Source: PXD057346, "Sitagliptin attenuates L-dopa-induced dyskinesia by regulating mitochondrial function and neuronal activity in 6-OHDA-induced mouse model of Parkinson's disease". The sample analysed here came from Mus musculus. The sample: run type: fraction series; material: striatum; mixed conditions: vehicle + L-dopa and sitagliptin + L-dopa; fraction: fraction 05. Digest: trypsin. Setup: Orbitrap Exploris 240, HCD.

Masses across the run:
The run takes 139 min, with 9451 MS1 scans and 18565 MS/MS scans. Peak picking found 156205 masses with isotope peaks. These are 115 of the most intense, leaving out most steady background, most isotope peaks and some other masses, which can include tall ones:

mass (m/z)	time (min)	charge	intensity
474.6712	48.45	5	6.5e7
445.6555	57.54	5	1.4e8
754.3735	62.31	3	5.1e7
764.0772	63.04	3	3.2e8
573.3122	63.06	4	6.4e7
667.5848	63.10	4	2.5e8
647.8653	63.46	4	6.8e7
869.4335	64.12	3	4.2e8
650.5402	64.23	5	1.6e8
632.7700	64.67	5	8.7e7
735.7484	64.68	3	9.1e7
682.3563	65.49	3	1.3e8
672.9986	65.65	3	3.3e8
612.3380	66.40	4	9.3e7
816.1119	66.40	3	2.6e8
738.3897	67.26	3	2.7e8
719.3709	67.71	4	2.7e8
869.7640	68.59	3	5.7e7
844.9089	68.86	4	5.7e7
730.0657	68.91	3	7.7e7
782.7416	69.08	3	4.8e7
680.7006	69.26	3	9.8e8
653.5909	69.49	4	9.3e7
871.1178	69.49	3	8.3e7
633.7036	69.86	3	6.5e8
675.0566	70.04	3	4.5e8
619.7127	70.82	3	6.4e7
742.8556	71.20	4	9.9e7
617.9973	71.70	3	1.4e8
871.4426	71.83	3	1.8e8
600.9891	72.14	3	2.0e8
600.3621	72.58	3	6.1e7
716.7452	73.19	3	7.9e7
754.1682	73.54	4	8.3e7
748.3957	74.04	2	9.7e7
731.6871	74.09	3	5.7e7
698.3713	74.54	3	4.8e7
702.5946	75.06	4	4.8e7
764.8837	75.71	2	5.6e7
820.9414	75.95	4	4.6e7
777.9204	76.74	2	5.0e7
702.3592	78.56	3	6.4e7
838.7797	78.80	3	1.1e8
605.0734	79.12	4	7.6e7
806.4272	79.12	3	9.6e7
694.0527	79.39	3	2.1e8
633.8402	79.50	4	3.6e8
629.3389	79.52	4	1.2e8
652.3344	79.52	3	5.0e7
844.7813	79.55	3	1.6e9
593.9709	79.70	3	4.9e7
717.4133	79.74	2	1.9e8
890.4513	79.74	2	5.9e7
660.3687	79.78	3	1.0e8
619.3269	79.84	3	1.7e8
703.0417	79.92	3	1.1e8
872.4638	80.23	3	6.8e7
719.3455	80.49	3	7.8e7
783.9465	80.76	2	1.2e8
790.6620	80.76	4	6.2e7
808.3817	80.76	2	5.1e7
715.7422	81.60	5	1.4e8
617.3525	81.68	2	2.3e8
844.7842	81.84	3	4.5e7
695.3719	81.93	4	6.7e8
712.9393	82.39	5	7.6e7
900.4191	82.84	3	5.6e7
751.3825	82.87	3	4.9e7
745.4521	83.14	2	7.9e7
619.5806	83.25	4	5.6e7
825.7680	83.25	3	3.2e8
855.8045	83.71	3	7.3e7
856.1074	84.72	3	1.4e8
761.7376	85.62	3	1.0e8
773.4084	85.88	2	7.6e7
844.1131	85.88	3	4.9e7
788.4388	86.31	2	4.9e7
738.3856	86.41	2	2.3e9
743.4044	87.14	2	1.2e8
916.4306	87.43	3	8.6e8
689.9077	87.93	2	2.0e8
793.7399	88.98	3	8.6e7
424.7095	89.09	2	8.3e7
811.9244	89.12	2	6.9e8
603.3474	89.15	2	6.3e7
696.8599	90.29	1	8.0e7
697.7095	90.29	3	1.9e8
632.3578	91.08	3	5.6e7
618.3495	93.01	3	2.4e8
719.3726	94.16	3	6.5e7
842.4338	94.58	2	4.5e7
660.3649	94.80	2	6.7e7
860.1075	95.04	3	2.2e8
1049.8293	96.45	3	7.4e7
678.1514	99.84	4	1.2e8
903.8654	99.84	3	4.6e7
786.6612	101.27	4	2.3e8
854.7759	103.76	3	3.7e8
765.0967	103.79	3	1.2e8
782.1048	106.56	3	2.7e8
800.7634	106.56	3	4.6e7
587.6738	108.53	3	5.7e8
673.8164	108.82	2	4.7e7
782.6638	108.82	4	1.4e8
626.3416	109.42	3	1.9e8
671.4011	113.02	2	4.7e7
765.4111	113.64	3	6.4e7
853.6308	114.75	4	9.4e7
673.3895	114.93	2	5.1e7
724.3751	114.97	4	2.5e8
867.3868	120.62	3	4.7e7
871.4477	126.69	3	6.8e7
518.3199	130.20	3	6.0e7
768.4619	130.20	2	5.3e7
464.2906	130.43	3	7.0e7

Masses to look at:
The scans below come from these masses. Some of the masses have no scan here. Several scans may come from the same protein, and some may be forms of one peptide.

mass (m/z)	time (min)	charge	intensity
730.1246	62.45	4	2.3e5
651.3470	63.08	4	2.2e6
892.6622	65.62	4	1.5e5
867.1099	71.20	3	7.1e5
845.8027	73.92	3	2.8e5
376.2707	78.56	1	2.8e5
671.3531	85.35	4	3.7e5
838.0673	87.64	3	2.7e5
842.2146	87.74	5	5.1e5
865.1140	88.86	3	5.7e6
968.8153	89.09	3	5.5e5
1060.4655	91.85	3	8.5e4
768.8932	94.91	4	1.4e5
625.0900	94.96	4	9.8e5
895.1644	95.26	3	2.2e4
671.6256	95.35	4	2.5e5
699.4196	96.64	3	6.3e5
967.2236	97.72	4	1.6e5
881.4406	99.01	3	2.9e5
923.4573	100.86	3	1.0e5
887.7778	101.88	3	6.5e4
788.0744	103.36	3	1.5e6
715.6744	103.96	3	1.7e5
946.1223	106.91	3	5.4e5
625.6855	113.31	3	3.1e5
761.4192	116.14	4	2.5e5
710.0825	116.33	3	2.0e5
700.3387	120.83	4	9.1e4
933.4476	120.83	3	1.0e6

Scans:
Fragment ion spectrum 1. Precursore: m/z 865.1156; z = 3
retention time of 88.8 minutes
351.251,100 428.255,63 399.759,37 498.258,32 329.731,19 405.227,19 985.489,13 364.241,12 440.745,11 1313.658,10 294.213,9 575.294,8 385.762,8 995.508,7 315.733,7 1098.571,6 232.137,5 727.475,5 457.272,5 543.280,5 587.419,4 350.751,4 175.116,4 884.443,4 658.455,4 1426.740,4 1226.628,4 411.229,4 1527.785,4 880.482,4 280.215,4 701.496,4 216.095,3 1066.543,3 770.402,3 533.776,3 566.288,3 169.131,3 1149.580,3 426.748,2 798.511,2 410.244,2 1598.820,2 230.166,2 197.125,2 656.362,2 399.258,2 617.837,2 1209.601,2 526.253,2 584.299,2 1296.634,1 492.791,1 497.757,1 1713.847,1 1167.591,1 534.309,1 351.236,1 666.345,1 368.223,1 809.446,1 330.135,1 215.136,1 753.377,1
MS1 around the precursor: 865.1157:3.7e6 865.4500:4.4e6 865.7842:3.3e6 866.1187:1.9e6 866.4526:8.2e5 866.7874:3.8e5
Marked peaks:
169.13	int PV-CO
175.12	y1+
197.13	int PV
215.14	int TL
216.10	int SQ
230.17	cleaved tag
232.14	y2+
294.21	b1++
329.73	b2++
330.14	int TNN
405.23	b3++
410.24	y4-H2O+
411.23	y4-NH3+
428.26	y4+
440.75	b4++
498.26	b5++
526.25	y5-NH3+
533.78	b6++
543.28	y5+
575.29	b7-H2O++
584.30	b7++
587.42	b1+
656.36	y6+
658.46	b2+
753.38	y7-NH3+
770.40	y7+
809.45	b3+
880.48	b4+
884.44	y8+
985.49	y9+
995.51	b5+
1066.54	b6+
1098.57	y10+
1149.58	b7-H2O+
1167.59	b7+
1209.60	y11-NH3+
1226.63	y11+
1296.63	y12-NH3+
1313.66	y12+
1426.74	y13+
1527.79	y14+
1598.82	y15+
1713.85	y16+
Sequence: [TMT6plex]-K[TMT6plex]AC[Trioxidation]ADATLSQITNNIDPVGR - 90%
From: Guanine nucleotide-binding protein G(I)/G(S)/G(T) subunit beta-1 (Gnb1, P62874)

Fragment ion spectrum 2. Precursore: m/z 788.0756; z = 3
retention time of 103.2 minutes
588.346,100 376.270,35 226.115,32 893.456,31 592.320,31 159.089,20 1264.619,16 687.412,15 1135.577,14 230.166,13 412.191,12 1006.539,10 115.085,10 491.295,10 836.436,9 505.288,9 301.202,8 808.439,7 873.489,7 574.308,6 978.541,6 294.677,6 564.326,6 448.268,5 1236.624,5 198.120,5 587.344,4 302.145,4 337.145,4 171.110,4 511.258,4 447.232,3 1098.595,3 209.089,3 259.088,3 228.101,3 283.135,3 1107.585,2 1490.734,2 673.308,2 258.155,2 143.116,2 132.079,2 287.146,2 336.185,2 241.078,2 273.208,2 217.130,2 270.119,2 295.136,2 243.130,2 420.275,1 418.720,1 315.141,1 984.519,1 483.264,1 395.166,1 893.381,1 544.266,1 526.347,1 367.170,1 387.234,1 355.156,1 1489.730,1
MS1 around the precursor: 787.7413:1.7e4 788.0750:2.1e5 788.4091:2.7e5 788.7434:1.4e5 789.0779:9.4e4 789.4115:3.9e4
Marked peaks:
143.12	int GL-CO
159.09	immonium W
171.11	int GL
198.12	int PQ-CO
226.12	int PQ
230.17	cleaved tag
241.08	int EE-H2O
243.13	int LE
259.09	int EE
273.21	a1+
287.15	int QW-CO
294.68	y3++
301.20	b1+
302.15	int PFG
315.14	int QW
337.15	int EPQ-H2O
355.16	int EPQ
376.27	y1+
412.19	int PQW
420.28	a2+
448.27	b2+
491.30	y2+
505.29	b3+
511.26	int PQWV
544.27	int PFGLE
564.33	a4+
574.31	b4-H2O+
588.35	y3+
592.32	b4+
673.31	int PFGLEE
687.41	y4+
808.44	a6+
836.44	b6+
873.49	y5+
893.46	b7+
978.54	a8+
984.52	y6-NH3+
1006.54	b8+
1098.60	y7+
1107.59	a9+
1135.58	b9+
1236.62	a10+
1264.62	b10+
1489.73	b12+
Sequence: [TMT6plex]-AFGSPFGLEEPQWVPDK[TMT6plex] - 99%
From: Zinc finger FYVE domain-containing protein 21 (Zfyve21, Q8VCM3)

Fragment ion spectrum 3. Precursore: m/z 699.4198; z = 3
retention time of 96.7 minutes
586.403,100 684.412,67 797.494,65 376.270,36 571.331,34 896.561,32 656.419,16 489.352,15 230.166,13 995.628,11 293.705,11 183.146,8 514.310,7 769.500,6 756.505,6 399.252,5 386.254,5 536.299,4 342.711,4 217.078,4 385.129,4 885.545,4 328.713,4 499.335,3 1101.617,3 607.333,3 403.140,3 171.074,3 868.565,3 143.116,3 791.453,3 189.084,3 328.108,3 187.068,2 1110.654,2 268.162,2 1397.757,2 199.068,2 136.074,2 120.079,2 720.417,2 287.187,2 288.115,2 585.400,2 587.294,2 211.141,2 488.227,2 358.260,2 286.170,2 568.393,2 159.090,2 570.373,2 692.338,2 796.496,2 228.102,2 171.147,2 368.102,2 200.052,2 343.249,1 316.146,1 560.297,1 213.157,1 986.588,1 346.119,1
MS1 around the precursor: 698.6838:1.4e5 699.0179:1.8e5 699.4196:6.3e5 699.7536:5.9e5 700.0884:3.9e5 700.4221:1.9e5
Marked peaks:
183.15	int IP-CO
187.07	int EG
189.08	int N[Deamidated]T-CO
199.07	int N[Deamidated]T-H2O
211.14	int IP
213.16	int IV
217.08	int N[Deamidated]T
230.17	cleaved tag
268.16	int GIP
287.19	b1+
288.12	int TEG
293.71	y3++
316.15	int VN[Deamidated]T
328.11	int N[Deamidated]TE-H2O
346.12	int N[Deamidated]TE
358.26	a2+
376.27	y1+
386.25	b2+
403.14	int N[Deamidated]TEG
489.35	y2+
514.31	b3+
568.39	y3-H2O+
571.33	b4+
586.40	y3+
656.42	a5+
684.41	b5+
756.51	y5+
769.50	a6+
797.49	b6+
868.57	a7+
885.55	y6+
896.56	b7+
986.59	y7+
995.63	b8+
1101.62	y8+
1110.65	b9+
1397.76	b12+
Sequence: [TMT6plex]-GVQGIIVVN[Deamidated]TEGIPIK[TMT6plex] - 99%
From: Dynein light chain roadblock-type 1 (Dynlrb1, P62627)

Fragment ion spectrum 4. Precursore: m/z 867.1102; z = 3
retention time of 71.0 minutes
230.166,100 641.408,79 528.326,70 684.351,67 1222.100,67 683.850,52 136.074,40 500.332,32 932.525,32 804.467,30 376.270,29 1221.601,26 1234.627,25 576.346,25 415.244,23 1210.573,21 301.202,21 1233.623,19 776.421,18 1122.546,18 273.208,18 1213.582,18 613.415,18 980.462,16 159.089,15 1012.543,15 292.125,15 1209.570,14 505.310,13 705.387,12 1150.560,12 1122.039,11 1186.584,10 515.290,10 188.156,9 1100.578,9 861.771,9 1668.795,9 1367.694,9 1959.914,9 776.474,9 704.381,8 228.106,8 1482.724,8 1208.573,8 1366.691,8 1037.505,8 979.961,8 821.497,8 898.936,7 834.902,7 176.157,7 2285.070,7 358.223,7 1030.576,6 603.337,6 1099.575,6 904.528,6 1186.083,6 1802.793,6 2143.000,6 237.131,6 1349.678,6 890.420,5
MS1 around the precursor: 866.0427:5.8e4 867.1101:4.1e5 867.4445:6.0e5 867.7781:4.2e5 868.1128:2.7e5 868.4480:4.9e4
Marked peaks:
136.07	immonium Y
159.09	immonium W
230.17	cleaved tag
273.21	a1+
292.13	int YQ
301.20	b1+
358.22	b2+
376.27	y1+
415.24	b3+
500.33	a4+
505.31	y2+
515.29	y7++
528.33	b4+
576.35	y3+
613.42	a5+
641.41	b5+
683.85	y10++
684.35	y10++ isotope
705.39	y4+
776.42	y5+
776.47	a6+
804.47	b6+
904.53	a7+
932.53	b7+
979.96	y14++
980.46	y14++ isotope
1012.54	y7-NH3+
1099.58	y8-NH3+
1233.62	b9+
1234.63	b9+ isotope
1349.68	y10-NH3+
1366.69	y10+
1367.69	y10+ isotope
Sequence: [TMT6plex]-AGGLIYQWDSYSPRAEAEK[TMT6plex] - 99%
From: Trafficking protein particle complex subunit 4 (Trappc4, Q9ES56)

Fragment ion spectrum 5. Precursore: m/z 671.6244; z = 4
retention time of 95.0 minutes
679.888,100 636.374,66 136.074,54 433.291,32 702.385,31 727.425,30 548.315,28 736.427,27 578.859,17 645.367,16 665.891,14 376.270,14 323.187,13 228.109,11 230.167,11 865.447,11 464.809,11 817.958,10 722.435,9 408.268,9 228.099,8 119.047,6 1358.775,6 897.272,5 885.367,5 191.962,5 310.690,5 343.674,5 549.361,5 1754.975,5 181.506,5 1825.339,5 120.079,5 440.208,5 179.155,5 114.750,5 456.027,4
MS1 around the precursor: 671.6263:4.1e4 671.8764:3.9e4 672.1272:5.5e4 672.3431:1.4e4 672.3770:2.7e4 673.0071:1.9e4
Marked peaks:
136.07	immonium Y
230.17	cleaved tag
323.19	y4++
376.27	y1+
408.27	b3++
433.29	y2+
464.81	b4++
548.32	y3+
578.86	b6++
636.37	b7++
645.37	y4+
679.89	b8++
702.39	y5+
727.43	b9-H2O++
736.43	b9++
817.96	b10++
865.45	y6+
1358.78	b8+
Sequence: [TMT6plex]-K[TMT6plex]LDIVEDSIYIAYGPN[Deamidated]GK[TMT6plex] - 99%
From: RNA-binding protein 12 (Rbm12, Q8R4X3)

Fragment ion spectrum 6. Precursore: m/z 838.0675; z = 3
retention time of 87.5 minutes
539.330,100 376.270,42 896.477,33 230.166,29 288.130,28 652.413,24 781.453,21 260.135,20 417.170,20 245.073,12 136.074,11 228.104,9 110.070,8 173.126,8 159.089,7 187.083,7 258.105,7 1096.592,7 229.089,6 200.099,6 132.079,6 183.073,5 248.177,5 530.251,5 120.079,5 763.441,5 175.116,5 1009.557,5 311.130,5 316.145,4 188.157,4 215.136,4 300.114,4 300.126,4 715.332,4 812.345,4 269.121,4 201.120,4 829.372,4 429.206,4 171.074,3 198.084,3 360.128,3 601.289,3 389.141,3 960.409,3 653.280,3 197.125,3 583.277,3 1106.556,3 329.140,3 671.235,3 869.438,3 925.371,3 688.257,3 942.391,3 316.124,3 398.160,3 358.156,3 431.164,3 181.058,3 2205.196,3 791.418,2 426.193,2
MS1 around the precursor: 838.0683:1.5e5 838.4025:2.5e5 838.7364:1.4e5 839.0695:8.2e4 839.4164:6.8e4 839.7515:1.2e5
Marked peaks:
136.07	immonium Y
159.09	immonium W
173.13	int SI-CO
200.10	int AQ
201.12	int SI
229.09	int NN
230.17	cleaved tag
245.07	int DE
258.11	int QE
260.14	a2+
288.13	b2+
300.13	int ANN
311.13	int QEA-H2O
316.12	int WE
316.15	int SID
329.14	int QEA
358.16	int IDE
360.13	int NNM
376.27	y1+
389.14	int MQE
417.17	b3+
429.21	int WEL
431.16	int ANNM
530.25	b4+
539.33	y2+
583.28	b5-H2O+
601.29	b5+
652.41	y3+
715.33	b6+
763.44	y4-H2O+
781.45	y4+
812.35	b7-NH3+
829.37	b7+
896.48	y5+
942.39	b8-H2O+
960.41	b8+
1009.56	y6+
1096.59	y7+
Sequence: TWELANNMQEAQSIDEIYK[TMT6plex] - 99%
From: COP9 signalosome complex subunit 5 (Cops5, O35864)

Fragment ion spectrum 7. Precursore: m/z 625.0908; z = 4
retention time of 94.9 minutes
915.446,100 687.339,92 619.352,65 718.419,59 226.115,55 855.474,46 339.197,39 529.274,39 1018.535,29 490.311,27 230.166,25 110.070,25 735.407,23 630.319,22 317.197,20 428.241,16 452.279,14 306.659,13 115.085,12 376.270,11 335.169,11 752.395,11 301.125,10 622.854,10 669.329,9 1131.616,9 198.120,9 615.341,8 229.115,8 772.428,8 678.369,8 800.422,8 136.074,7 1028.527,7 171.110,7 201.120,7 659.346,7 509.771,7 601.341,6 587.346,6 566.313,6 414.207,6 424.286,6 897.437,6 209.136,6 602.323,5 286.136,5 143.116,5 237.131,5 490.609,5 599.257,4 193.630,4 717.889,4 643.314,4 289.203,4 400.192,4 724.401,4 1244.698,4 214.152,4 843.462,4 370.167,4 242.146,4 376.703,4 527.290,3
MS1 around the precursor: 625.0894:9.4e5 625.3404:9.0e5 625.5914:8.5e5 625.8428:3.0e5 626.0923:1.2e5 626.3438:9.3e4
Marked peaks:
110.07	immonium H
136.07	immonium Y
143.12	int GL-CO
171.11	int GL
198.12	int PQ-CO
201.12	int LD-CO
209.14	int HV-CO
214.15	int QL-CO
226.12	int PQ
229.12	int LD
230.17	cleaved tag
237.13	int HV
242.15	int QL
286.14	int GLD
289.20	a1+
301.13	int YH
317.20	b1+
339.20	int LPQ
376.27	y1+
400.19	int YHV
414.21	int LYH
428.24	y5++
452.28	int LPQL
490.31	y2+
490.61	y10+++
509.77	y6++
527.29	int LLYH
529.27	b3+
566.31	y7++
599.26	int PDTGLD
601.34	y3-H2O+
602.32	y3-NH3+
615.34	int PQLLY
619.35	y3+
622.85	y8++
630.32	b4+
659.35	a5+
669.33	b5-H2O+
678.37	y9-NH3++
687.34	b5+
718.42	y4+
735.41	y10++
752.40	int PQLLYH
772.43	a6+
800.42	b6+
855.47	y5+
897.44	b7-H2O+
915.45	b7+
1018.54	y6+
1028.53	b8+
1131.62	y7+
1244.70	y8+
Sequence: [TMT6plex]-SPDTGLDLPQLLYHVENK[TMT6plex] - 99%
From: Inositol polyphosphate 1-phosphatase (Inpp1, P49442)

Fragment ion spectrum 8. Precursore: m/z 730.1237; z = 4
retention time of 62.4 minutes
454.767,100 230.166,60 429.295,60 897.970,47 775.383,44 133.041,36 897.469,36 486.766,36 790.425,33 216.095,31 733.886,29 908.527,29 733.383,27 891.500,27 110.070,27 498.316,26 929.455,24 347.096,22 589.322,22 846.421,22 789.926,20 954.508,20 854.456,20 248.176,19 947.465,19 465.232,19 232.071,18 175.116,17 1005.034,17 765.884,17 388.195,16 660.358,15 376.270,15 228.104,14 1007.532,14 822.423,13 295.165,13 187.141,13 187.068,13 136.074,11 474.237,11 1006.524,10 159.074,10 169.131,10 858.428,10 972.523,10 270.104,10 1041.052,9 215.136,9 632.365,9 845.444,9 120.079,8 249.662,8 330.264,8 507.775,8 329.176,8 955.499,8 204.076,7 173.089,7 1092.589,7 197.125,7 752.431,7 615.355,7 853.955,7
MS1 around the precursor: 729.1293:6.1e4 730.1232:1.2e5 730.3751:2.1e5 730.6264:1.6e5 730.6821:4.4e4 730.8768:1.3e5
Marked peaks:
133.04	immonium C(cam)
175.12	y1+
230.17	cleaved tag
295.17	b3++
329.18	int LSQ
330.26	a1+
347.10	int C[Carbamidomethyl]AD
388.20	b5++
429.30	b2+
454.77	y8-CH4SO++
465.23	b7-H2O++
474.24	b7++
486.77	y8++
589.32	b3+
632.37	a4+
660.36	b4+
775.38	b5+
846.42	b6+
908.53	y8-CH4SO+
929.46	b7-H2O+
947.47	b7+
955.50	y8-NH3+
972.52	y8+
Sequence: K[TMT6plex]AC[Carbamidomethyl]ADATLSQITNNIDPVGRIQM[Oxidation]R - 85%
From: Guanine nucleotide-binding protein G(I)/G(S)/G(T) subunit beta-1 (Gnb1, P62874)

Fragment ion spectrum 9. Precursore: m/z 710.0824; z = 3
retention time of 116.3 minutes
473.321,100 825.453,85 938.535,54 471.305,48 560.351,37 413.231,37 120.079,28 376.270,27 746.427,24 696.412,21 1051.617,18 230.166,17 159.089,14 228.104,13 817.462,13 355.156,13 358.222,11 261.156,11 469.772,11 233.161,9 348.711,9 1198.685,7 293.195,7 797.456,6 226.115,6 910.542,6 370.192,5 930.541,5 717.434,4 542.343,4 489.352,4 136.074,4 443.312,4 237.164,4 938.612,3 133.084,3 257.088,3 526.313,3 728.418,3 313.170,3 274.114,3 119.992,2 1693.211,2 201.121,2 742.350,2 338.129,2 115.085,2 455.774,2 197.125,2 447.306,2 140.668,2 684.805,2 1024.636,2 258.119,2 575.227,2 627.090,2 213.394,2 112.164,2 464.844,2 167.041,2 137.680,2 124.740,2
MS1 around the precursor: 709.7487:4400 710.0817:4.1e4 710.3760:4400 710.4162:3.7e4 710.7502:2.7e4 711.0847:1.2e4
Marked peaks:
120.08	immonium F
159.09	immonium W
226.12	int PQ
230.17	cleaved tag
233.16	int IF-CO
237.16	y2++
258.12	int AW
261.16	int IF
274.11	int WS
355.16	int PQE
358.22	b1+
376.27	y1+
443.31	a2+
471.31	b2+
473.32	y2+
542.34	y3-H2O+
560.35	y3+
696.41	b4+
728.42	y4-H2O+
746.43	y4+
797.46	a5+
817.46	y5+
825.45	b5+
910.54	a6+
930.54	y6+
938.54	b6+
1051.62	b7+
1198.69	b8+
Sequence: [TMT6plex]-QLPQEIIFLAWSPK[TMT6plex] - 99%
From: Anaphase-promoting complex subunit 4 (Anapc4, Q91W96)

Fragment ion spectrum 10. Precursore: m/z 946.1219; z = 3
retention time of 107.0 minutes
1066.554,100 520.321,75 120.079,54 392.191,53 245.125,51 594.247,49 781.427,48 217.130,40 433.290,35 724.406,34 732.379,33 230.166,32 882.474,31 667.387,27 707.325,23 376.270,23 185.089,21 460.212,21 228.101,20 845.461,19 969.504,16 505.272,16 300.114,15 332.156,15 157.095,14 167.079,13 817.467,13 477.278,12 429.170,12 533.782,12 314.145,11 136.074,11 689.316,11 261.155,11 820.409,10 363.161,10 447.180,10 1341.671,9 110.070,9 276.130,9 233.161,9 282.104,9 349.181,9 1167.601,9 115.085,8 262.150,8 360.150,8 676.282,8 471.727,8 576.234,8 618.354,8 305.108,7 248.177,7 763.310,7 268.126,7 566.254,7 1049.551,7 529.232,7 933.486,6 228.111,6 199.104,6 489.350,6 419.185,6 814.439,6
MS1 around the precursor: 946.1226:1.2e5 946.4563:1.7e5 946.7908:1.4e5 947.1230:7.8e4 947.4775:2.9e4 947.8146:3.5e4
Marked peaks:
120.08	immonium F
157.10	int PS-CO
167.08	int PS-H2O
185.09	int PS
199.10	int TP
217.13	int PF-CO
230.17	cleaved tag
233.16	int FI-CO
245.13	int PF
261.16	int FI
276.13	int FQ
282.10	b3-H2O+
300.11	b3+
314.15	int PSF-H2O
332.16	int PSF
360.15	int DPF
363.16	int SFQ
376.27	y1+
392.19	int PFF
419.19	a4+
429.17	b4-H2O+
433.29	y2+
447.18	b4+
460.21	int PSFQ
505.27	int PFFI
520.32	y3+
533.78	y9++
566.25	a5+
576.23	b5-H2O+
594.25	b5+
618.35	int PFFIL
667.39	y4+
676.28	int PSFQSE
689.32	b6-H2O+
707.33	b6+
724.41	y5+
781.43	y6+
820.41	b7+
882.47	y7+
969.50	y8+
1066.55	y9+
1167.60	y10+
1341.67	y12+
Sequence: SDPFFILPSFQSESSTPSTGGFSGK[TMT6plex] - 98%
From: Brefeldin A-inhibited guanine nucleotide-exchange protein 3 (Arfgef3, Q3UGY8)

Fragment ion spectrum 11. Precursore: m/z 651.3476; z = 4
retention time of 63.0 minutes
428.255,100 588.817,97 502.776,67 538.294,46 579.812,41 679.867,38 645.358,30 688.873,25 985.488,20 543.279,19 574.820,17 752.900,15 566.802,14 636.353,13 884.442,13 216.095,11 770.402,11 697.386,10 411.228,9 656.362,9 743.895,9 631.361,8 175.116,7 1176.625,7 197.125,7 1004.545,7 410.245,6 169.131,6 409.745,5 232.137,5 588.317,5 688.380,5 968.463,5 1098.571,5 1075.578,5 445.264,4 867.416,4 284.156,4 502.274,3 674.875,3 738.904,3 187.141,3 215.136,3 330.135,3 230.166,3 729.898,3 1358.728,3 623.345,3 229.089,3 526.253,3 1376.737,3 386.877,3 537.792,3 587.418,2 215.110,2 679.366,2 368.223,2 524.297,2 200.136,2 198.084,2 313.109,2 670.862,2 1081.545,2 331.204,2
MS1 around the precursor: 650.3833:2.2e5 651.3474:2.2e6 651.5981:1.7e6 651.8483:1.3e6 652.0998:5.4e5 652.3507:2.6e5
Compared with scan 1, the neutral mass is about 9.04 Da heavier. Recurring here: scan 1's y2+, y4+, y5+, y6+, y7+, y8+, y9+ and y10+. Shifted by that mass, divided by the ion's charge: scan 1's b3++ to 409.75, b4++ to 445.26, b5+ to 1004.55, b5++ to 502.78, b6+ to 1075.58.
Marked peaks:
169.13	int PV-CO
175.12	y1+
187.14	int TL-CO
197.13	int PV
198.08	int SQ-H2O
215.11	y2-NH3+
215.14	int TL
216.10	int SQ
229.09	int NN
230.17	cleaved tag
232.14	y2+
330.14	int TNN
331.20	y3+
409.75	b3++
410.25	y4-H2O+
411.23	y4-NH3+
428.26	y4+
445.26	b4++
502.78	b5++
526.25	y5-NH3+
538.29	b6++
543.28	y5+
579.81	b7-H2O++
587.42	b1+
588.82	b7++
636.35	b8-H2O++
645.36	b8++
656.36	y6+
679.87	b9-H2O++
688.87	b9++
743.90	b10-H2O++
752.90	b10++
770.40	y7+
867.42	y8-NH3+
884.44	y8+
968.46	y9-NH3+
985.49	y9+
1004.55	b5+
1075.58	b6+
1081.55	y10-NH3+
1098.57	y10+
1176.63	b7+
1358.73	b9-H2O+
1376.74	b9+
Sequence: [TMT6plex]-K[TMT6plex]AC[Carbamidomethyl]ADATLSQITNNIDPVGR - 99%
From: Guanine nucleotide-binding protein G(I)/G(S)/G(T) subunit beta-1 (Gnb1, P62874)

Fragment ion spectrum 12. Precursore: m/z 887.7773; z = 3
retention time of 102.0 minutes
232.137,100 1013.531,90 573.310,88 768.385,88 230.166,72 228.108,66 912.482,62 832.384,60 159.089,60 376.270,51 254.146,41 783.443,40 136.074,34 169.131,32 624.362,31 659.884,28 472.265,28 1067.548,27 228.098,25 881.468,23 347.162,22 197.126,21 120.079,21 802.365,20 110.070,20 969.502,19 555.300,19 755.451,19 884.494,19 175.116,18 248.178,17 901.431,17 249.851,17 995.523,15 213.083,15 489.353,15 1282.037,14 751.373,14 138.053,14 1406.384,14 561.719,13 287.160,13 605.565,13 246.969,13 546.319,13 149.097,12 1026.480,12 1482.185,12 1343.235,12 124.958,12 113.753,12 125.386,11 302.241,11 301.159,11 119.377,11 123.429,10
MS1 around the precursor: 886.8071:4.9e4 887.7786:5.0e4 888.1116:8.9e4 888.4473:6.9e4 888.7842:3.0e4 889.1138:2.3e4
Marked peaks:
136.07	immonium Y
159.09	immonium W
169.13	int PV-CO
175.12	y1+
197.13	int PV
230.17	cleaved tag
232.14	y2+
254.15	int PVG
347.16	y3+
472.27	b2+
555.30	b3-H2O+
573.31	b3+
755.45	a5+
768.39	y7-CH4SO+
783.44	b5+
832.38	y7+
881.47	y8-CH4SO+
884.49	a6+
912.48	b6+
995.52	b7-H2O+
1013.53	b7+
1067.55	y9-CH4SO+
Sequence: [TMT6plex]-QNTPLETPVGYTWIPM[Oxidation]LQN[Deamidated]GR - 80%
From: Dedicator of cytokinesis protein 7 (Dock7, Q8R1A4), if the peptide is right

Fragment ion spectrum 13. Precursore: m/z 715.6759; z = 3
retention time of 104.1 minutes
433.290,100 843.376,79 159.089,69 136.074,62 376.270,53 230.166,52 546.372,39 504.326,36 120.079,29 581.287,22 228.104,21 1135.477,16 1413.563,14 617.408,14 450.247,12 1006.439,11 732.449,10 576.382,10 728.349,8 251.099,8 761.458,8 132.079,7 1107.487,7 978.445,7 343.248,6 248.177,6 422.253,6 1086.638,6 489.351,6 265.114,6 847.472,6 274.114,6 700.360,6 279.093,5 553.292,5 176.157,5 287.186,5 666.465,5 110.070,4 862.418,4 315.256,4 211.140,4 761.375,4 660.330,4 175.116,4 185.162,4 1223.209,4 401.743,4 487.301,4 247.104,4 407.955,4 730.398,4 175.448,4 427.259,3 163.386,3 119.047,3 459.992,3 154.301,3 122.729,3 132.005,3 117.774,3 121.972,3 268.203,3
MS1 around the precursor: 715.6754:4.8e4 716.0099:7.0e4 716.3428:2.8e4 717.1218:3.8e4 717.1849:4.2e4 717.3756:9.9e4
Marked peaks:
120.08	immonium F
136.07	immonium Y
159.09	immonium W
230.17	cleaved tag
251.10	int DY-CO
279.09	int DY
287.19	b1+
376.27	y1+
422.25	a2+
433.29	y2+
450.25	b2+
546.37	y3+
553.29	a3+
581.29	b3+
700.36	a4+
728.35	b4+
732.45	y4+
843.38	b5+
847.47	y5+
978.45	a6+
1006.44	b6+
1107.49	a7+
1135.48	b7+
1413.56	b9+
Sequence: [TMT6plex]-GYMFDYEYDWIGK[TMT6plex] - 99%
From: Casein kinase I isoform gamma-3 (Csnk1g3, Q8C4X2)

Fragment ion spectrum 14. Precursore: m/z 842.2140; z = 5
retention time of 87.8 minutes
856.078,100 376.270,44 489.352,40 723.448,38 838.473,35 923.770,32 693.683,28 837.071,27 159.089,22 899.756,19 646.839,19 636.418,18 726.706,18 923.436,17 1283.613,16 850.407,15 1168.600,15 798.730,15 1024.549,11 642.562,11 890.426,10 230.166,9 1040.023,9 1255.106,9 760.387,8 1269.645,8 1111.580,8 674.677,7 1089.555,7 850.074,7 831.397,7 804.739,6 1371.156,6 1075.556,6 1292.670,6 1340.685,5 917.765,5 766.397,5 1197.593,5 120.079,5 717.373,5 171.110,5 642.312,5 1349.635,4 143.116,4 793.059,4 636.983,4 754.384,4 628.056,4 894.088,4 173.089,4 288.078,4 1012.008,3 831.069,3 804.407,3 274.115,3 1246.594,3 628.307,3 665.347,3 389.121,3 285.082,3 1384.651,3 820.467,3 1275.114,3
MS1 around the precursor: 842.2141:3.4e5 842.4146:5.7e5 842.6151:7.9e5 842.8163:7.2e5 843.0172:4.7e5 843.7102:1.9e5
Marked peaks:
120.08	immonium F
143.12	int LG-CO
159.09	immonium W
171.11	int LG
173.09	int AT
230.17	cleaved tag
274.12	int SW
288.08	int DDG
376.27	y1+
389.12	int TDDG
489.35	y2+
636.42	y3+
636.98	b16+++
646.84	b11++
674.68	b17+++
693.68	b18+++
723.45	y4+
726.71	b19+++
760.39	b20+++
798.73	b21+++
820.47	y5-H2O+
837.07	b22+++
838.47	y5+
856.08	b23+++
899.76	b24+++
923.44	b25+++
923.77	b25+++ isotope
1024.55	y6+
1040.02	b18++
1089.56	b19++
1111.58	y7+
1168.60	y8+
1197.59	b21++
1246.59	b22-NH3++
1255.11	b22++
1269.65	y9+
1283.61	b23++
1292.67	b11+
1340.69	y10+
1384.65	b25++
Sequence: [TMT6plex]-ADRAGVLAGHDNRVSC[Carbamidomethyl]LGVTDDGMAVATGSWDSFLK[TMT6plex] - 99%
From: Guanine nucleotide-binding protein G(I)/G(S)/G(T) subunit beta-1 (Gnb1, P62874)

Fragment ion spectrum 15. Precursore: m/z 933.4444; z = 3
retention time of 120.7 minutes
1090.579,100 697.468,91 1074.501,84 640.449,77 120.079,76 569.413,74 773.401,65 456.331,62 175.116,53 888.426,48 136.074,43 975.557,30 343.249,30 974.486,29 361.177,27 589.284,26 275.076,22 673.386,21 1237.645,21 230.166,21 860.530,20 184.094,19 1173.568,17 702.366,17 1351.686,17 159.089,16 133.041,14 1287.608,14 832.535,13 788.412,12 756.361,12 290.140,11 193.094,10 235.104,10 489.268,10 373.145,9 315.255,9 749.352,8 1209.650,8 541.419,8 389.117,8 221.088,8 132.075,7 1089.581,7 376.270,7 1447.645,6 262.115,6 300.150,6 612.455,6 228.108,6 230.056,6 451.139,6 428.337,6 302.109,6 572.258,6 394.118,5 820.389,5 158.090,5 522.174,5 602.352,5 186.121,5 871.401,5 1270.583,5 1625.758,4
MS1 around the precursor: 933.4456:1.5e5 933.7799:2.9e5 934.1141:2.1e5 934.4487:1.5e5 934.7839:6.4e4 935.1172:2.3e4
Marked peaks:
120.08	immonium F
133.04	immonium C(cam)
136.07	immonium Y
158.09	y1-NH3+
159.09	immonium W
175.12	y1+
193.09	int GY-CO
221.09	int GY
230.17	cleaved tag
262.12	int FN
275.08	int NC[Carbamidomethyl]
290.14	y2+
300.15	int K[Succinyl]A
302.11	int WD
315.26	a1+
343.25	b1+
361.18	y3+
373.15	int WDA
389.12	int NC[Carbamidomethyl]N
394.12	int YDD
428.34	a2+
451.14	int GYDD
456.33	b2+
541.42	a3+
569.41	b3+
572.26	y4-NH3+
589.28	y4+
612.46	a4+
640.45	b4+
697.47	b5+
702.37	y5+
773.40	y6+
832.54	a6+
860.53	b6+
871.40	y7-NH3+
888.43	y7+
975.56	b7+
1074.50	y8+
1090.58	b8+
1173.57	y9+
1209.65	a9+
1237.65	b9+
1270.58	y10-NH3+
1287.61	y10+
1351.69	b10+
1447.65	y11+
1625.76	b12+
Sequence: [TMT6plex]-LLLAGYDDFNC[Carbamidomethyl]NVWDALK[Succinyl]ADR - 90%
From: Guanine nucleotide-binding protein G(I)/G(S)/G(T) subunit beta-1 (Gnb1, P62874)

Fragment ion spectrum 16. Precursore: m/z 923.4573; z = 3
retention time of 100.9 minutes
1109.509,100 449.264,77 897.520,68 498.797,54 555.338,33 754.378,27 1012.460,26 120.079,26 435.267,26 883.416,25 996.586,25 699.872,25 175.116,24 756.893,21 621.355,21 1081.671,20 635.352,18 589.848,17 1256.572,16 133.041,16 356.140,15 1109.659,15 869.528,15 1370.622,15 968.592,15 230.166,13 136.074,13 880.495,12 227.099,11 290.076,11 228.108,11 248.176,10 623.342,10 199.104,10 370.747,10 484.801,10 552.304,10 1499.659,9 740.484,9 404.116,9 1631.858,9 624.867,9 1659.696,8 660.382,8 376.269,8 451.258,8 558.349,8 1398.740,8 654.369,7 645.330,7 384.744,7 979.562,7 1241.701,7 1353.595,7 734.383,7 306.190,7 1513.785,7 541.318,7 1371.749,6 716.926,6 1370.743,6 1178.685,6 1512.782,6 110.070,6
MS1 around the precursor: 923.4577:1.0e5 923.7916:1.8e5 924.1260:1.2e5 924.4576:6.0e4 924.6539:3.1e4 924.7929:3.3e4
Marked peaks:
120.08	immonium F
133.04	immonium C(cam)
136.07	immonium Y
175.12	y1+
199.10	int TP
227.10	int PE
230.17	cleaved tag
290.08	int C[Carbamidomethyl]E
356.14	int PEE
384.74	b5++
404.12	int C[Carbamidomethyl]EN
449.26	b6++
451.26	y3+
498.80	b7++
541.32	b3-NH3+
552.30	y4+
555.34	b8++
558.35	b3+
623.34	y5+
635.35	b9++
699.87	b10++
754.38	y6+
756.89	b11++
869.53	a6+
880.50	b6-NH3+
883.42	y7+
897.52	b6+
968.59	a7+
979.56	b7-NH3+
996.59	b7+
1012.46	y8+
1109.51	y9+
1256.57	y10+
1353.60	y11-NH3+
1370.62	y11+
1370.74	a10+
1371.75	a10+ isotope
1398.74	b10+
1499.66	y12+
1512.78	b11+
1513.79	b11+ isotope
1659.70	y13+
Sequence: [TMT6plex]-RATPIEVLC[Carbamidomethyl]ENFPEEMATYLR - 99%
From: Casein kinase I isoform gamma-3 (Csnk1g3, Q8C4X2)

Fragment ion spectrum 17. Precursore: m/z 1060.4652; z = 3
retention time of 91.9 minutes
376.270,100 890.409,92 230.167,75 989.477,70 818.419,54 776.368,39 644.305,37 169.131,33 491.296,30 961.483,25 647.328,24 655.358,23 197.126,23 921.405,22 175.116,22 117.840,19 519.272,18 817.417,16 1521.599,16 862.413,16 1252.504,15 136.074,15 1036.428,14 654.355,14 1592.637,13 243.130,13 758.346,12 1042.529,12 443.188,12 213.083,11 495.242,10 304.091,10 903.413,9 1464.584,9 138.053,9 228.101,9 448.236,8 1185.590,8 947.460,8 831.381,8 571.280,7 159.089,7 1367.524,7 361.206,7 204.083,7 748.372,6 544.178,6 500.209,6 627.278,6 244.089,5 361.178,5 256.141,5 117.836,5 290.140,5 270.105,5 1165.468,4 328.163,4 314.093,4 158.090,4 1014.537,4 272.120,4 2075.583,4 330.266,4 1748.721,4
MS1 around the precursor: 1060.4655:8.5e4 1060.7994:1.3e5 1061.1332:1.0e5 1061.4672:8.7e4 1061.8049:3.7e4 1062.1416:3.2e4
Marked peaks:
136.07	immonium Y
158.09	y1-NH3+
159.09	immonium W
169.13	int VP-CO
175.12	y1+
197.13	int VP
213.08	int PD
230.17	cleaved tag
244.09	int EN
270.11	int GPD
272.12	int N[Deamidated]GV
290.14	y2+
304.09	int MN[Deamidated]G
328.16	int PVM
361.18	y3+
361.21	b1+
443.19	int PVMN[Deamidated]
448.24	b2+
500.21	int PVMN[Deamidated]G
519.27	b3+
544.18	int PDSED
627.28	y5-NH3+
644.31	y5+
647.33	b4+
748.37	a5+
758.35	y6+
776.37	b5+
862.41	a6+
890.41	b6+
921.41	y7+
961.48	a7+
989.48	b7+
1036.43	y8+
1165.47	y9+
1185.59	b9+
1252.50	y10+
1367.52	y11+
1464.58	y12+
1521.60	y13+
1592.64	y14+
1748.72	y16+
Sequence: [TMT6plex]-MSAQENVPVMN[Deamidated]GVAGPDSEDYNPWADR - 90%
From: BAR/IMD domain-containing adapter protein 2 (Baiap2, Q8BKX1)

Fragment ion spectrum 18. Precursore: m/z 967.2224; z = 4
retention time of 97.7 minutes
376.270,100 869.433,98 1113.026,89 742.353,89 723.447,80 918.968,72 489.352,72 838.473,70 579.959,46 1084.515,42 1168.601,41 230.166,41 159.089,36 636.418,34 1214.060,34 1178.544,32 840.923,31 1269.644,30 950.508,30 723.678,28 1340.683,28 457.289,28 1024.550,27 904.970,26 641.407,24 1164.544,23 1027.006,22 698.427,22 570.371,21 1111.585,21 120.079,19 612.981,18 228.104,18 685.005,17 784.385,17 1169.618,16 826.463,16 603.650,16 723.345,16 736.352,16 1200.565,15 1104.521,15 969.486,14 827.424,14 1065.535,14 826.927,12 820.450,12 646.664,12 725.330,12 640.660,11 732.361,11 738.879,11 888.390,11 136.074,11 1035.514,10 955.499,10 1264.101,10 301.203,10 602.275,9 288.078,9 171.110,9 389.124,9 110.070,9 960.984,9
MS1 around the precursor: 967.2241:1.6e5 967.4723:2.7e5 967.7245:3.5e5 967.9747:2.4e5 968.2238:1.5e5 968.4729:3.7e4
Compared with scan 14, this peptide measures about 341.17 Da lighter. Recurring here: that scan's y3+, y4+, y5+, y6+, y7+, y8+, y9+ and y10+. Shifted by that mass, divided by the ion's charge: that scan's b18++ to 869.43 (b15++ here), b18+++ to 579.96 (b15+++ here), b19++ to 918.97 (b16++ here), b19+++ to 612.98 (b16+++ here), b20+++ to 646.66 (b17+++ here).
Marked peaks:
110.07	immonium H
120.08	immonium F
159.09	immonium W
171.11	int LG
230.17	cleaved tag
288.08	int DDG
301.20	b1+
376.27	y1+
389.12	int TDDG
457.29	b3+
489.35	y2+
570.37	b4+
579.96	b15+++
612.98	b16+++
636.42	y3+
641.41	b5+
646.66	b17+++
685.01	b18+++
698.43	b6+
723.35	b19+++
723.45	y4+
723.68	b19+++ isotope
742.35	b20+++
784.39	b13++
838.47	y5+
840.92	b14++
869.43	b15++
918.97	b16++
950.51	b8+
960.98	b17-NH3++
969.49	b17++
1024.55	y6+
1027.01	b18++
1065.54	b9+
1084.52	b19++
1104.52	b20-NH3++
1111.59	y7+
1113.03	b20++
1168.60	y8+
1178.54	b21++
1214.06	b22++
1269.64	y9+
1340.68	y10+
Sequence: [TMT6plex]-AGVLAGHDN[Deamidated]RVSC[Carbamidomethyl]LGVTDDGMAVATGSWDSFLK[TMT6plex] - 98%
From: Guanine nucleotide-binding protein G(I)/G(S)/G(T) subunit beta-1 (Gnb1, P62874) (or a close relative)

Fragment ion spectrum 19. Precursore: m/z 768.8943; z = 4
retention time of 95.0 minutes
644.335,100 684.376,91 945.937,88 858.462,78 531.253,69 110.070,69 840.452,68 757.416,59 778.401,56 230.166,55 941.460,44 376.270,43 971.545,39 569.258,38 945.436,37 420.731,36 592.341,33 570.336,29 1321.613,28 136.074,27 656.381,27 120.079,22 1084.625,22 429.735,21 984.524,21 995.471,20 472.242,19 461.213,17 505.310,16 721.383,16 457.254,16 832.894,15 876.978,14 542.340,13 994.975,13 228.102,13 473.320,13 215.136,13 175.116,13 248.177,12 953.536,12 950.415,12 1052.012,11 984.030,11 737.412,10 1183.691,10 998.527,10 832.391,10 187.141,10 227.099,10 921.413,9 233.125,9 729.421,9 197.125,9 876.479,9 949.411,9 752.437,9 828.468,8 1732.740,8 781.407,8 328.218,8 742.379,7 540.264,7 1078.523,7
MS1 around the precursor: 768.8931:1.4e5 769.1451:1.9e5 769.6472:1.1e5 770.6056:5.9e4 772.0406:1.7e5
Marked peaks:
110.07	immonium H
136.07	immonium Y
187.14	int IT-CO
197.13	int VP
215.14	int IT
227.10	int PE
230.17	cleaved tag
328.22	int LIT
376.27	y1+
505.31	y2+
531.25	b3+
569.26	int PEARD
592.34	y3+
644.34	b4+
721.38	y4+
729.42	a5+
757.42	b5+
778.40	y5+
832.39	y12++
832.89	y12++ isotope
840.45	b6-H2O+
858.46	b6+
876.48	b14++
876.98	b14++ isotope
941.46	y6+
945.44	y14++
953.54	b7-H2O+
971.55	b7+
994.98	y15++
995.47	y15++ isotope
1078.52	y7+
1084.63	b8+
1183.69	b9+
1321.61	y9+
Sequence: [TMT6plex]-EGDLITLLVPEARDGWHYGESEK[TMT6plex] - 99%
From: BAR/IMD domain-containing adapter protein 2 (Baiap2, Q8BKX1)

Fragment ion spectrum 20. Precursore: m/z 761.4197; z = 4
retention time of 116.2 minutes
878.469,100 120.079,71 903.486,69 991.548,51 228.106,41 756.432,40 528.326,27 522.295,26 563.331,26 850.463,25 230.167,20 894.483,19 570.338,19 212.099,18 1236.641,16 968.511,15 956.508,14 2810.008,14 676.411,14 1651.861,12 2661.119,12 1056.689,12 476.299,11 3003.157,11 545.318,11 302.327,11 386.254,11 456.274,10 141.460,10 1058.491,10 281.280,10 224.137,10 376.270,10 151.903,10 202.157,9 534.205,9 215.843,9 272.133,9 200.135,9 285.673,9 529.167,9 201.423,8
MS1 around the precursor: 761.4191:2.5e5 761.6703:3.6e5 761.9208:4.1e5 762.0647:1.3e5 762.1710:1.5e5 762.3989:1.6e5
Marked peaks:
120.08	immonium F
230.17	cleaved tag
476.30	b2+
522.30	y4+
545.32	b3-H2O+
563.33	b3+
570.34	int PK[TMT6plex]D
676.41	b4+
850.46	y7+
878.47	b6+
894.48	y14-H2O++
903.49	y14++
991.55	b7+
1236.64	y11+
Sequence: [TMT6plex]-FVSISDLFVPK[TMT6plex]DLGTDSQIFISR - 90%
From: Rab GDP dissociation inhibitor beta (Gdi2, Q61598)

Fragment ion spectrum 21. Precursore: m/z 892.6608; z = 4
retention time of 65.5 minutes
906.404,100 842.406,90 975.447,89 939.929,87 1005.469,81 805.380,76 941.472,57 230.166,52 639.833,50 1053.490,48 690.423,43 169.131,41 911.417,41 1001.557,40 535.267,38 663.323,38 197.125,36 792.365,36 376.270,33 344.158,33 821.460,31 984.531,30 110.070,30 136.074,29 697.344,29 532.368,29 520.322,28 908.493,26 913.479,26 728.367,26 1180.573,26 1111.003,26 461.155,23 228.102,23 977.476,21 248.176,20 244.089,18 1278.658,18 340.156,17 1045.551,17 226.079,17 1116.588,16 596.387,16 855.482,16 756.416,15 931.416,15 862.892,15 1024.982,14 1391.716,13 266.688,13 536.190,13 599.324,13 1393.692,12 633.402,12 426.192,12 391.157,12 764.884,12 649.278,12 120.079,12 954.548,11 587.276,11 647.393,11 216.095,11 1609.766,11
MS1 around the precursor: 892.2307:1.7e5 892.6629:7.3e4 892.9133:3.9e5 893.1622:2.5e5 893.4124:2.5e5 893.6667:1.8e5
Marked peaks:
136.07	immonium Y
169.13	int VP-CO
197.13	int VP
216.10	int EN-CO
226.08	int EN-H2O
230.17	cleaved tag
244.09	int EN
266.69	y2++
344.16	int PVM[Oxidation]
376.27	y1+
532.37	y2+
535.27	b3+
599.32	b4-CH4SO+
639.83	y8++
647.39	y3+
663.32	b4+
697.34	y9++
728.37	b5-CH4SO+
792.37	b5+
805.38	y11++
842.41	b6-CH4SO+
862.89	y12++
906.40	b6+
911.42	y13++
931.42	y14-NH3++
939.93	y14++
941.47	b7-CH4SO+
975.45	y15++
977.48	a7+
984.53	y6-NH3+
1001.56	y6+
1005.47	b7+
1024.98	y16++
1053.49	y17++
1278.66	y8+
1393.69	y9+
1609.77	y11+
Sequence: [TMT6plex]-M[Oxidation]SAQENVPVM[Oxidation]NGVAGPDSEDYNPWADRK[TMT6plex] - 90%
From: BAR/IMD domain-containing adapter protein 2 (Baiap2, Q8BKX1)

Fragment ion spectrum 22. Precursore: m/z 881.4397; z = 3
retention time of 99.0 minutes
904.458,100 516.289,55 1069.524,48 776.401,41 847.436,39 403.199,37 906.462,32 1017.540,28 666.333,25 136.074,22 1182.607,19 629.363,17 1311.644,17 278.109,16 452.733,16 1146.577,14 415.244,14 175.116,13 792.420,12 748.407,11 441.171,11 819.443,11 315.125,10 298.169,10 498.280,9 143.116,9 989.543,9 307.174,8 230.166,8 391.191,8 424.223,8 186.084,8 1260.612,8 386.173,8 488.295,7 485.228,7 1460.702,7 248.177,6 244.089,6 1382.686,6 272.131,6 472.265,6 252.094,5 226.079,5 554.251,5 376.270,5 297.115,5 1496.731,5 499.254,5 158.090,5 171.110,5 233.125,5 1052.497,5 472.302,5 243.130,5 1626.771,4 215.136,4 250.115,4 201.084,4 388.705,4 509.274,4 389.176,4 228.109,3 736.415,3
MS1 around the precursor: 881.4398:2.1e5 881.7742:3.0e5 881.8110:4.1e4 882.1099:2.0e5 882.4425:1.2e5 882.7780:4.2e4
Marked peaks:
136.07	immonium Y
143.12	int GI-CO
158.09	y1-NH3+
171.11	int GI
175.12	y1+
186.08	int NA
201.08	int AE
215.14	int IE-CO
226.08	int EN-H2O
230.17	cleaved tag
243.13	int IE
244.09	int EN
250.12	int YN-CO
272.13	y2-NH3+
278.11	int YN
297.12	int ENA-H2O
315.13	int ENA
386.17	y4-NH3+
389.18	int PYAG
391.19	int IYN
403.20	y4+
415.24	b2+
441.17	int YNY
488.30	a3+
498.28	b3-H2O+
499.25	y5-NH3+
516.29	b3+
554.25	int IYNY
629.36	y6+
748.41	a5+
776.40	b5+
792.42	y7+
819.44	a6+
847.44	b6+
904.46	b7+
906.46	y8+
989.54	a8+
1017.54	b8+
1052.50	y9-NH3+
1069.52	y9+
1146.58	b9+
1182.61	y10+
1260.61	b10+
1311.64	y11+
1382.69	y12+
1460.70	b12+
1496.73	y13+
Sequence: [TMT6plex]-GQTPYAGIENAEIYNYLIGGNR - 99%
From: Tyrosine-protein kinase receptor TYRO3 (Tyro3, P55144)

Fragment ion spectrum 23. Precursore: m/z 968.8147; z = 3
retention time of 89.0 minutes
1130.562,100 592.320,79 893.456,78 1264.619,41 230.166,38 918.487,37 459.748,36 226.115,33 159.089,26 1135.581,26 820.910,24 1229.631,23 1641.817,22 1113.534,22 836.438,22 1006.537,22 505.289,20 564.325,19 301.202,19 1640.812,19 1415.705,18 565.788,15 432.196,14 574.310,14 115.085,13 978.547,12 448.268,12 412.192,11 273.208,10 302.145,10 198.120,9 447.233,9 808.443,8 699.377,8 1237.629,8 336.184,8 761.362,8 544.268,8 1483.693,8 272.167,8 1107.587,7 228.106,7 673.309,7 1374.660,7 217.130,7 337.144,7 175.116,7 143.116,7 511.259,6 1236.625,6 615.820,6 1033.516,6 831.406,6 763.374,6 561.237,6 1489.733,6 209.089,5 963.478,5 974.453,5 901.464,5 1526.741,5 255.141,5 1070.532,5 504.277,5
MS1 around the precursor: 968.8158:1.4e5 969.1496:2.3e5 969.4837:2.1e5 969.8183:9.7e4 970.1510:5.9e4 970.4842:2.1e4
Compared with scan 2, the neutral mass is about 542.22 Da heavier. Shared peaks include scan 2's b3+, b4+, b6+, b7+, b8+, b9+, b10+ and b12+. Shifted by that mass, divided by the ion's charge: that scan's y1+ to 918.49 (y5+ here), y2+ to 1033.52 (y6+ here), y3+ to 1130.56 (y7+ here), y3++ to 565.79 (y7++ here), y4+ to 1229.63 (y8+ here).
Marked peaks:
159.09	immonium W
175.12	y1+
198.12	int PQ-CO
226.12	int PQ
230.17	cleaved tag
255.14	y2-NH3+
272.17	y2+
273.21	a1+
301.20	b1+
302.15	int PFG
412.19	int PQW
432.20	y3+
448.27	b2+
459.75	y5++
505.29	b3+
511.26	int PQWV
544.27	int PFGLE
561.24	y4+
564.33	a4+
565.79	y7++
574.31	b4-H2O+
592.32	b4+
673.31	int PFGLEE
699.38	int PDK[TMT6plex]E
763.37	y10-H2O++
808.44	a6+
820.91	y11++
836.44	b6+
893.46	b7+
901.46	y5-NH3+
918.49	y5+
978.55	a8+
1006.54	b8+
1033.52	y6+
1107.59	a9+
1113.53	y7-NH3+
1130.56	y7+
1135.58	b9+
1229.63	y8+
1236.63	a10+
1237.63	a10+ isotope
1264.62	b10+
1415.71	y9+
1489.73	b12+
1526.74	y10-NH3+
1640.81	y11+
1641.82	y11+ isotope
Sequence: [TMT6plex]-AFGSPFGLEEPQWVPDK[TMT6plex]EC[Carbamidomethyl]PR - 99%
From: Zinc finger FYVE domain-containing protein 21 (Zfyve21, Q8VCM3)

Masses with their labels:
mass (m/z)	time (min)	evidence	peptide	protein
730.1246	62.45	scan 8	K[TMT6plex]AC[Carbamidomethyl]ADATLSQITNNIDPVGRIQM[Oxidation]R	Gnb1
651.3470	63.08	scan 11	[TMT6plex]-K[TMT6plex]AC[Carbamidomethyl]ADATLSQITNNIDPVGR	Gnb1
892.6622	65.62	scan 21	[TMT6plex]-M[Oxidation]SAQENVPVM[Oxidation]NGVAGPDSEDYNPWADRK[TMT6plex]	Baiap2
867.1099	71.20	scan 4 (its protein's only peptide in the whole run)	[TMT6plex]-AGGLIYQWDSYSPRAEAEK[TMT6plex]	Trappc4 (rests on one peptide)
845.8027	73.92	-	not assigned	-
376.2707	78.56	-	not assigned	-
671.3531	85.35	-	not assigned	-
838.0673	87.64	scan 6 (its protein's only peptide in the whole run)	TWELANNMQEAQSIDEIYK[TMT6plex]	Cops5 (rests on one peptide)
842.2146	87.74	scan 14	[TMT6plex]-ADRAGVLAGHDNRVSC[Carbamidomethyl]LGVTDDGMAVATGSWDSFLK[TMT6plex]	Gnb1
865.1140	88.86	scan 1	[TMT6plex]-K[TMT6plex]AC[Trioxidation]ADATLSQITNNIDPVGR	Gnb1
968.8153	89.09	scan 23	[TMT6plex]-AFGSPFGLEEPQWVPDK[TMT6plex]EC[Carbamidomethyl]PR	Zfyve21
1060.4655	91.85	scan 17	[TMT6plex]-MSAQENVPVMN[Deamidated]GVAGPDSEDYNPWADR	Baiap2
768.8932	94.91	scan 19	[TMT6plex]-EGDLITLLVPEARDGWHYGESEK[TMT6plex]	Baiap2
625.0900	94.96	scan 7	[TMT6plex]-SPDTGLDLPQLLYHVENK[TMT6plex]	Inpp1
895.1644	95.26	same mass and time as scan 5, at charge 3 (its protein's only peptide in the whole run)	[TMT6plex]-K[TMT6plex]LDIVEDSIYIAYGPN[Deamidated]GK[TMT6plex]	Rbm12 (rests on one peptide)
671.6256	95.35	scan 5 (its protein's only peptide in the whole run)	[TMT6plex]-K[TMT6plex]LDIVEDSIYIAYGPN[Deamidated]GK[TMT6plex]	Rbm12 (rests on one peptide)
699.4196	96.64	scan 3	[TMT6plex]-GVQGIIVVN[Deamidated]TEGIPIK[TMT6plex]	Dynlrb1
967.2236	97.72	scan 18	[TMT6plex]-AGVLAGHDN[Deamidated]RVSC[Carbamidomethyl]LGVTDDGMAVATGSWDSFLK[TMT6plex]	Gnb1 (or a close relative)
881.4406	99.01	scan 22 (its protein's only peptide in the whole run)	[TMT6plex]-GQTPYAGIENAEIYNYLIGGNR	Tyro3 (rests on one peptide)
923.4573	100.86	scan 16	[TMT6plex]-RATPIEVLC[Carbamidomethyl]ENFPEEMATYLR	Csnk1g3
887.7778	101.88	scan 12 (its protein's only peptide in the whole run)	[TMT6plex]-QNTPLETPVGYTWIPM[Oxidation]LQN[Deamidated]GR (uncertain)	Dock7, if the peptide is right (rests on one peptide)
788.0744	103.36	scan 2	[TMT6plex]-AFGSPFGLEEPQWVPDK[TMT6plex]	Zfyve21
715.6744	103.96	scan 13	[TMT6plex]-GYMFDYEYDWIGK[TMT6plex]	Csnk1g3
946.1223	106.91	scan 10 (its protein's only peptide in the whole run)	SDPFFILPSFQSESSTPSTGGFSGK[TMT6plex]	Arfgef3 (rests on one peptide)
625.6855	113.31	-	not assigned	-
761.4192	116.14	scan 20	[TMT6plex]-FVSISDLFVPK[TMT6plex]DLGTDSQIFISR	Gdi2
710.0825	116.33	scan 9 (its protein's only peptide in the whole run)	[TMT6plex]-QLPQEIIFLAWSPK[TMT6plex]	Anapc4 (rests on one peptide)
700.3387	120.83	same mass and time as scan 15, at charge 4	[TMT6plex]-LLLAGYDDFNC[Carbamidomethyl]NVWDALK[Succinyl]ADR	Gnb1
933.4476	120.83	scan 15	[TMT6plex]-LLLAGYDDFNC[Carbamidomethyl]NVWDALK[Succinyl]ADR	Gnb1

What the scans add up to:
- Scans 1, 8, 11, 14, 15 and 18: 5 peptides of Guanine nucleotide-binding protein G(I)/G(S)/G(T) subunit beta-1 (Gnb1, P62874). These scans cover residues 23-46 and 284-337 of its 340 residues. 1 of the peptides could also come from a close relative.
- Scans 2 and 23: 2 peptides of Zinc finger FYVE domain-containing protein 21 (Zfyve21, Q8VCM3). These scans cover residues 29-49 of its 234 residues.
- Scans 13 and 16: 2 peptides of Casein kinase I isoform gamma-3 (Csnk1g3, Q8C4X2). These scans cover residues 269-289 and 317-329 of its 424 residues.
- Scans 17, 19 and 21: 3 peptides of BAR/IMD domain-containing adapter protein 2 (Baiap2, Q8BKX1). These scans cover residues 291-318 and 399-421 of its 535 residues.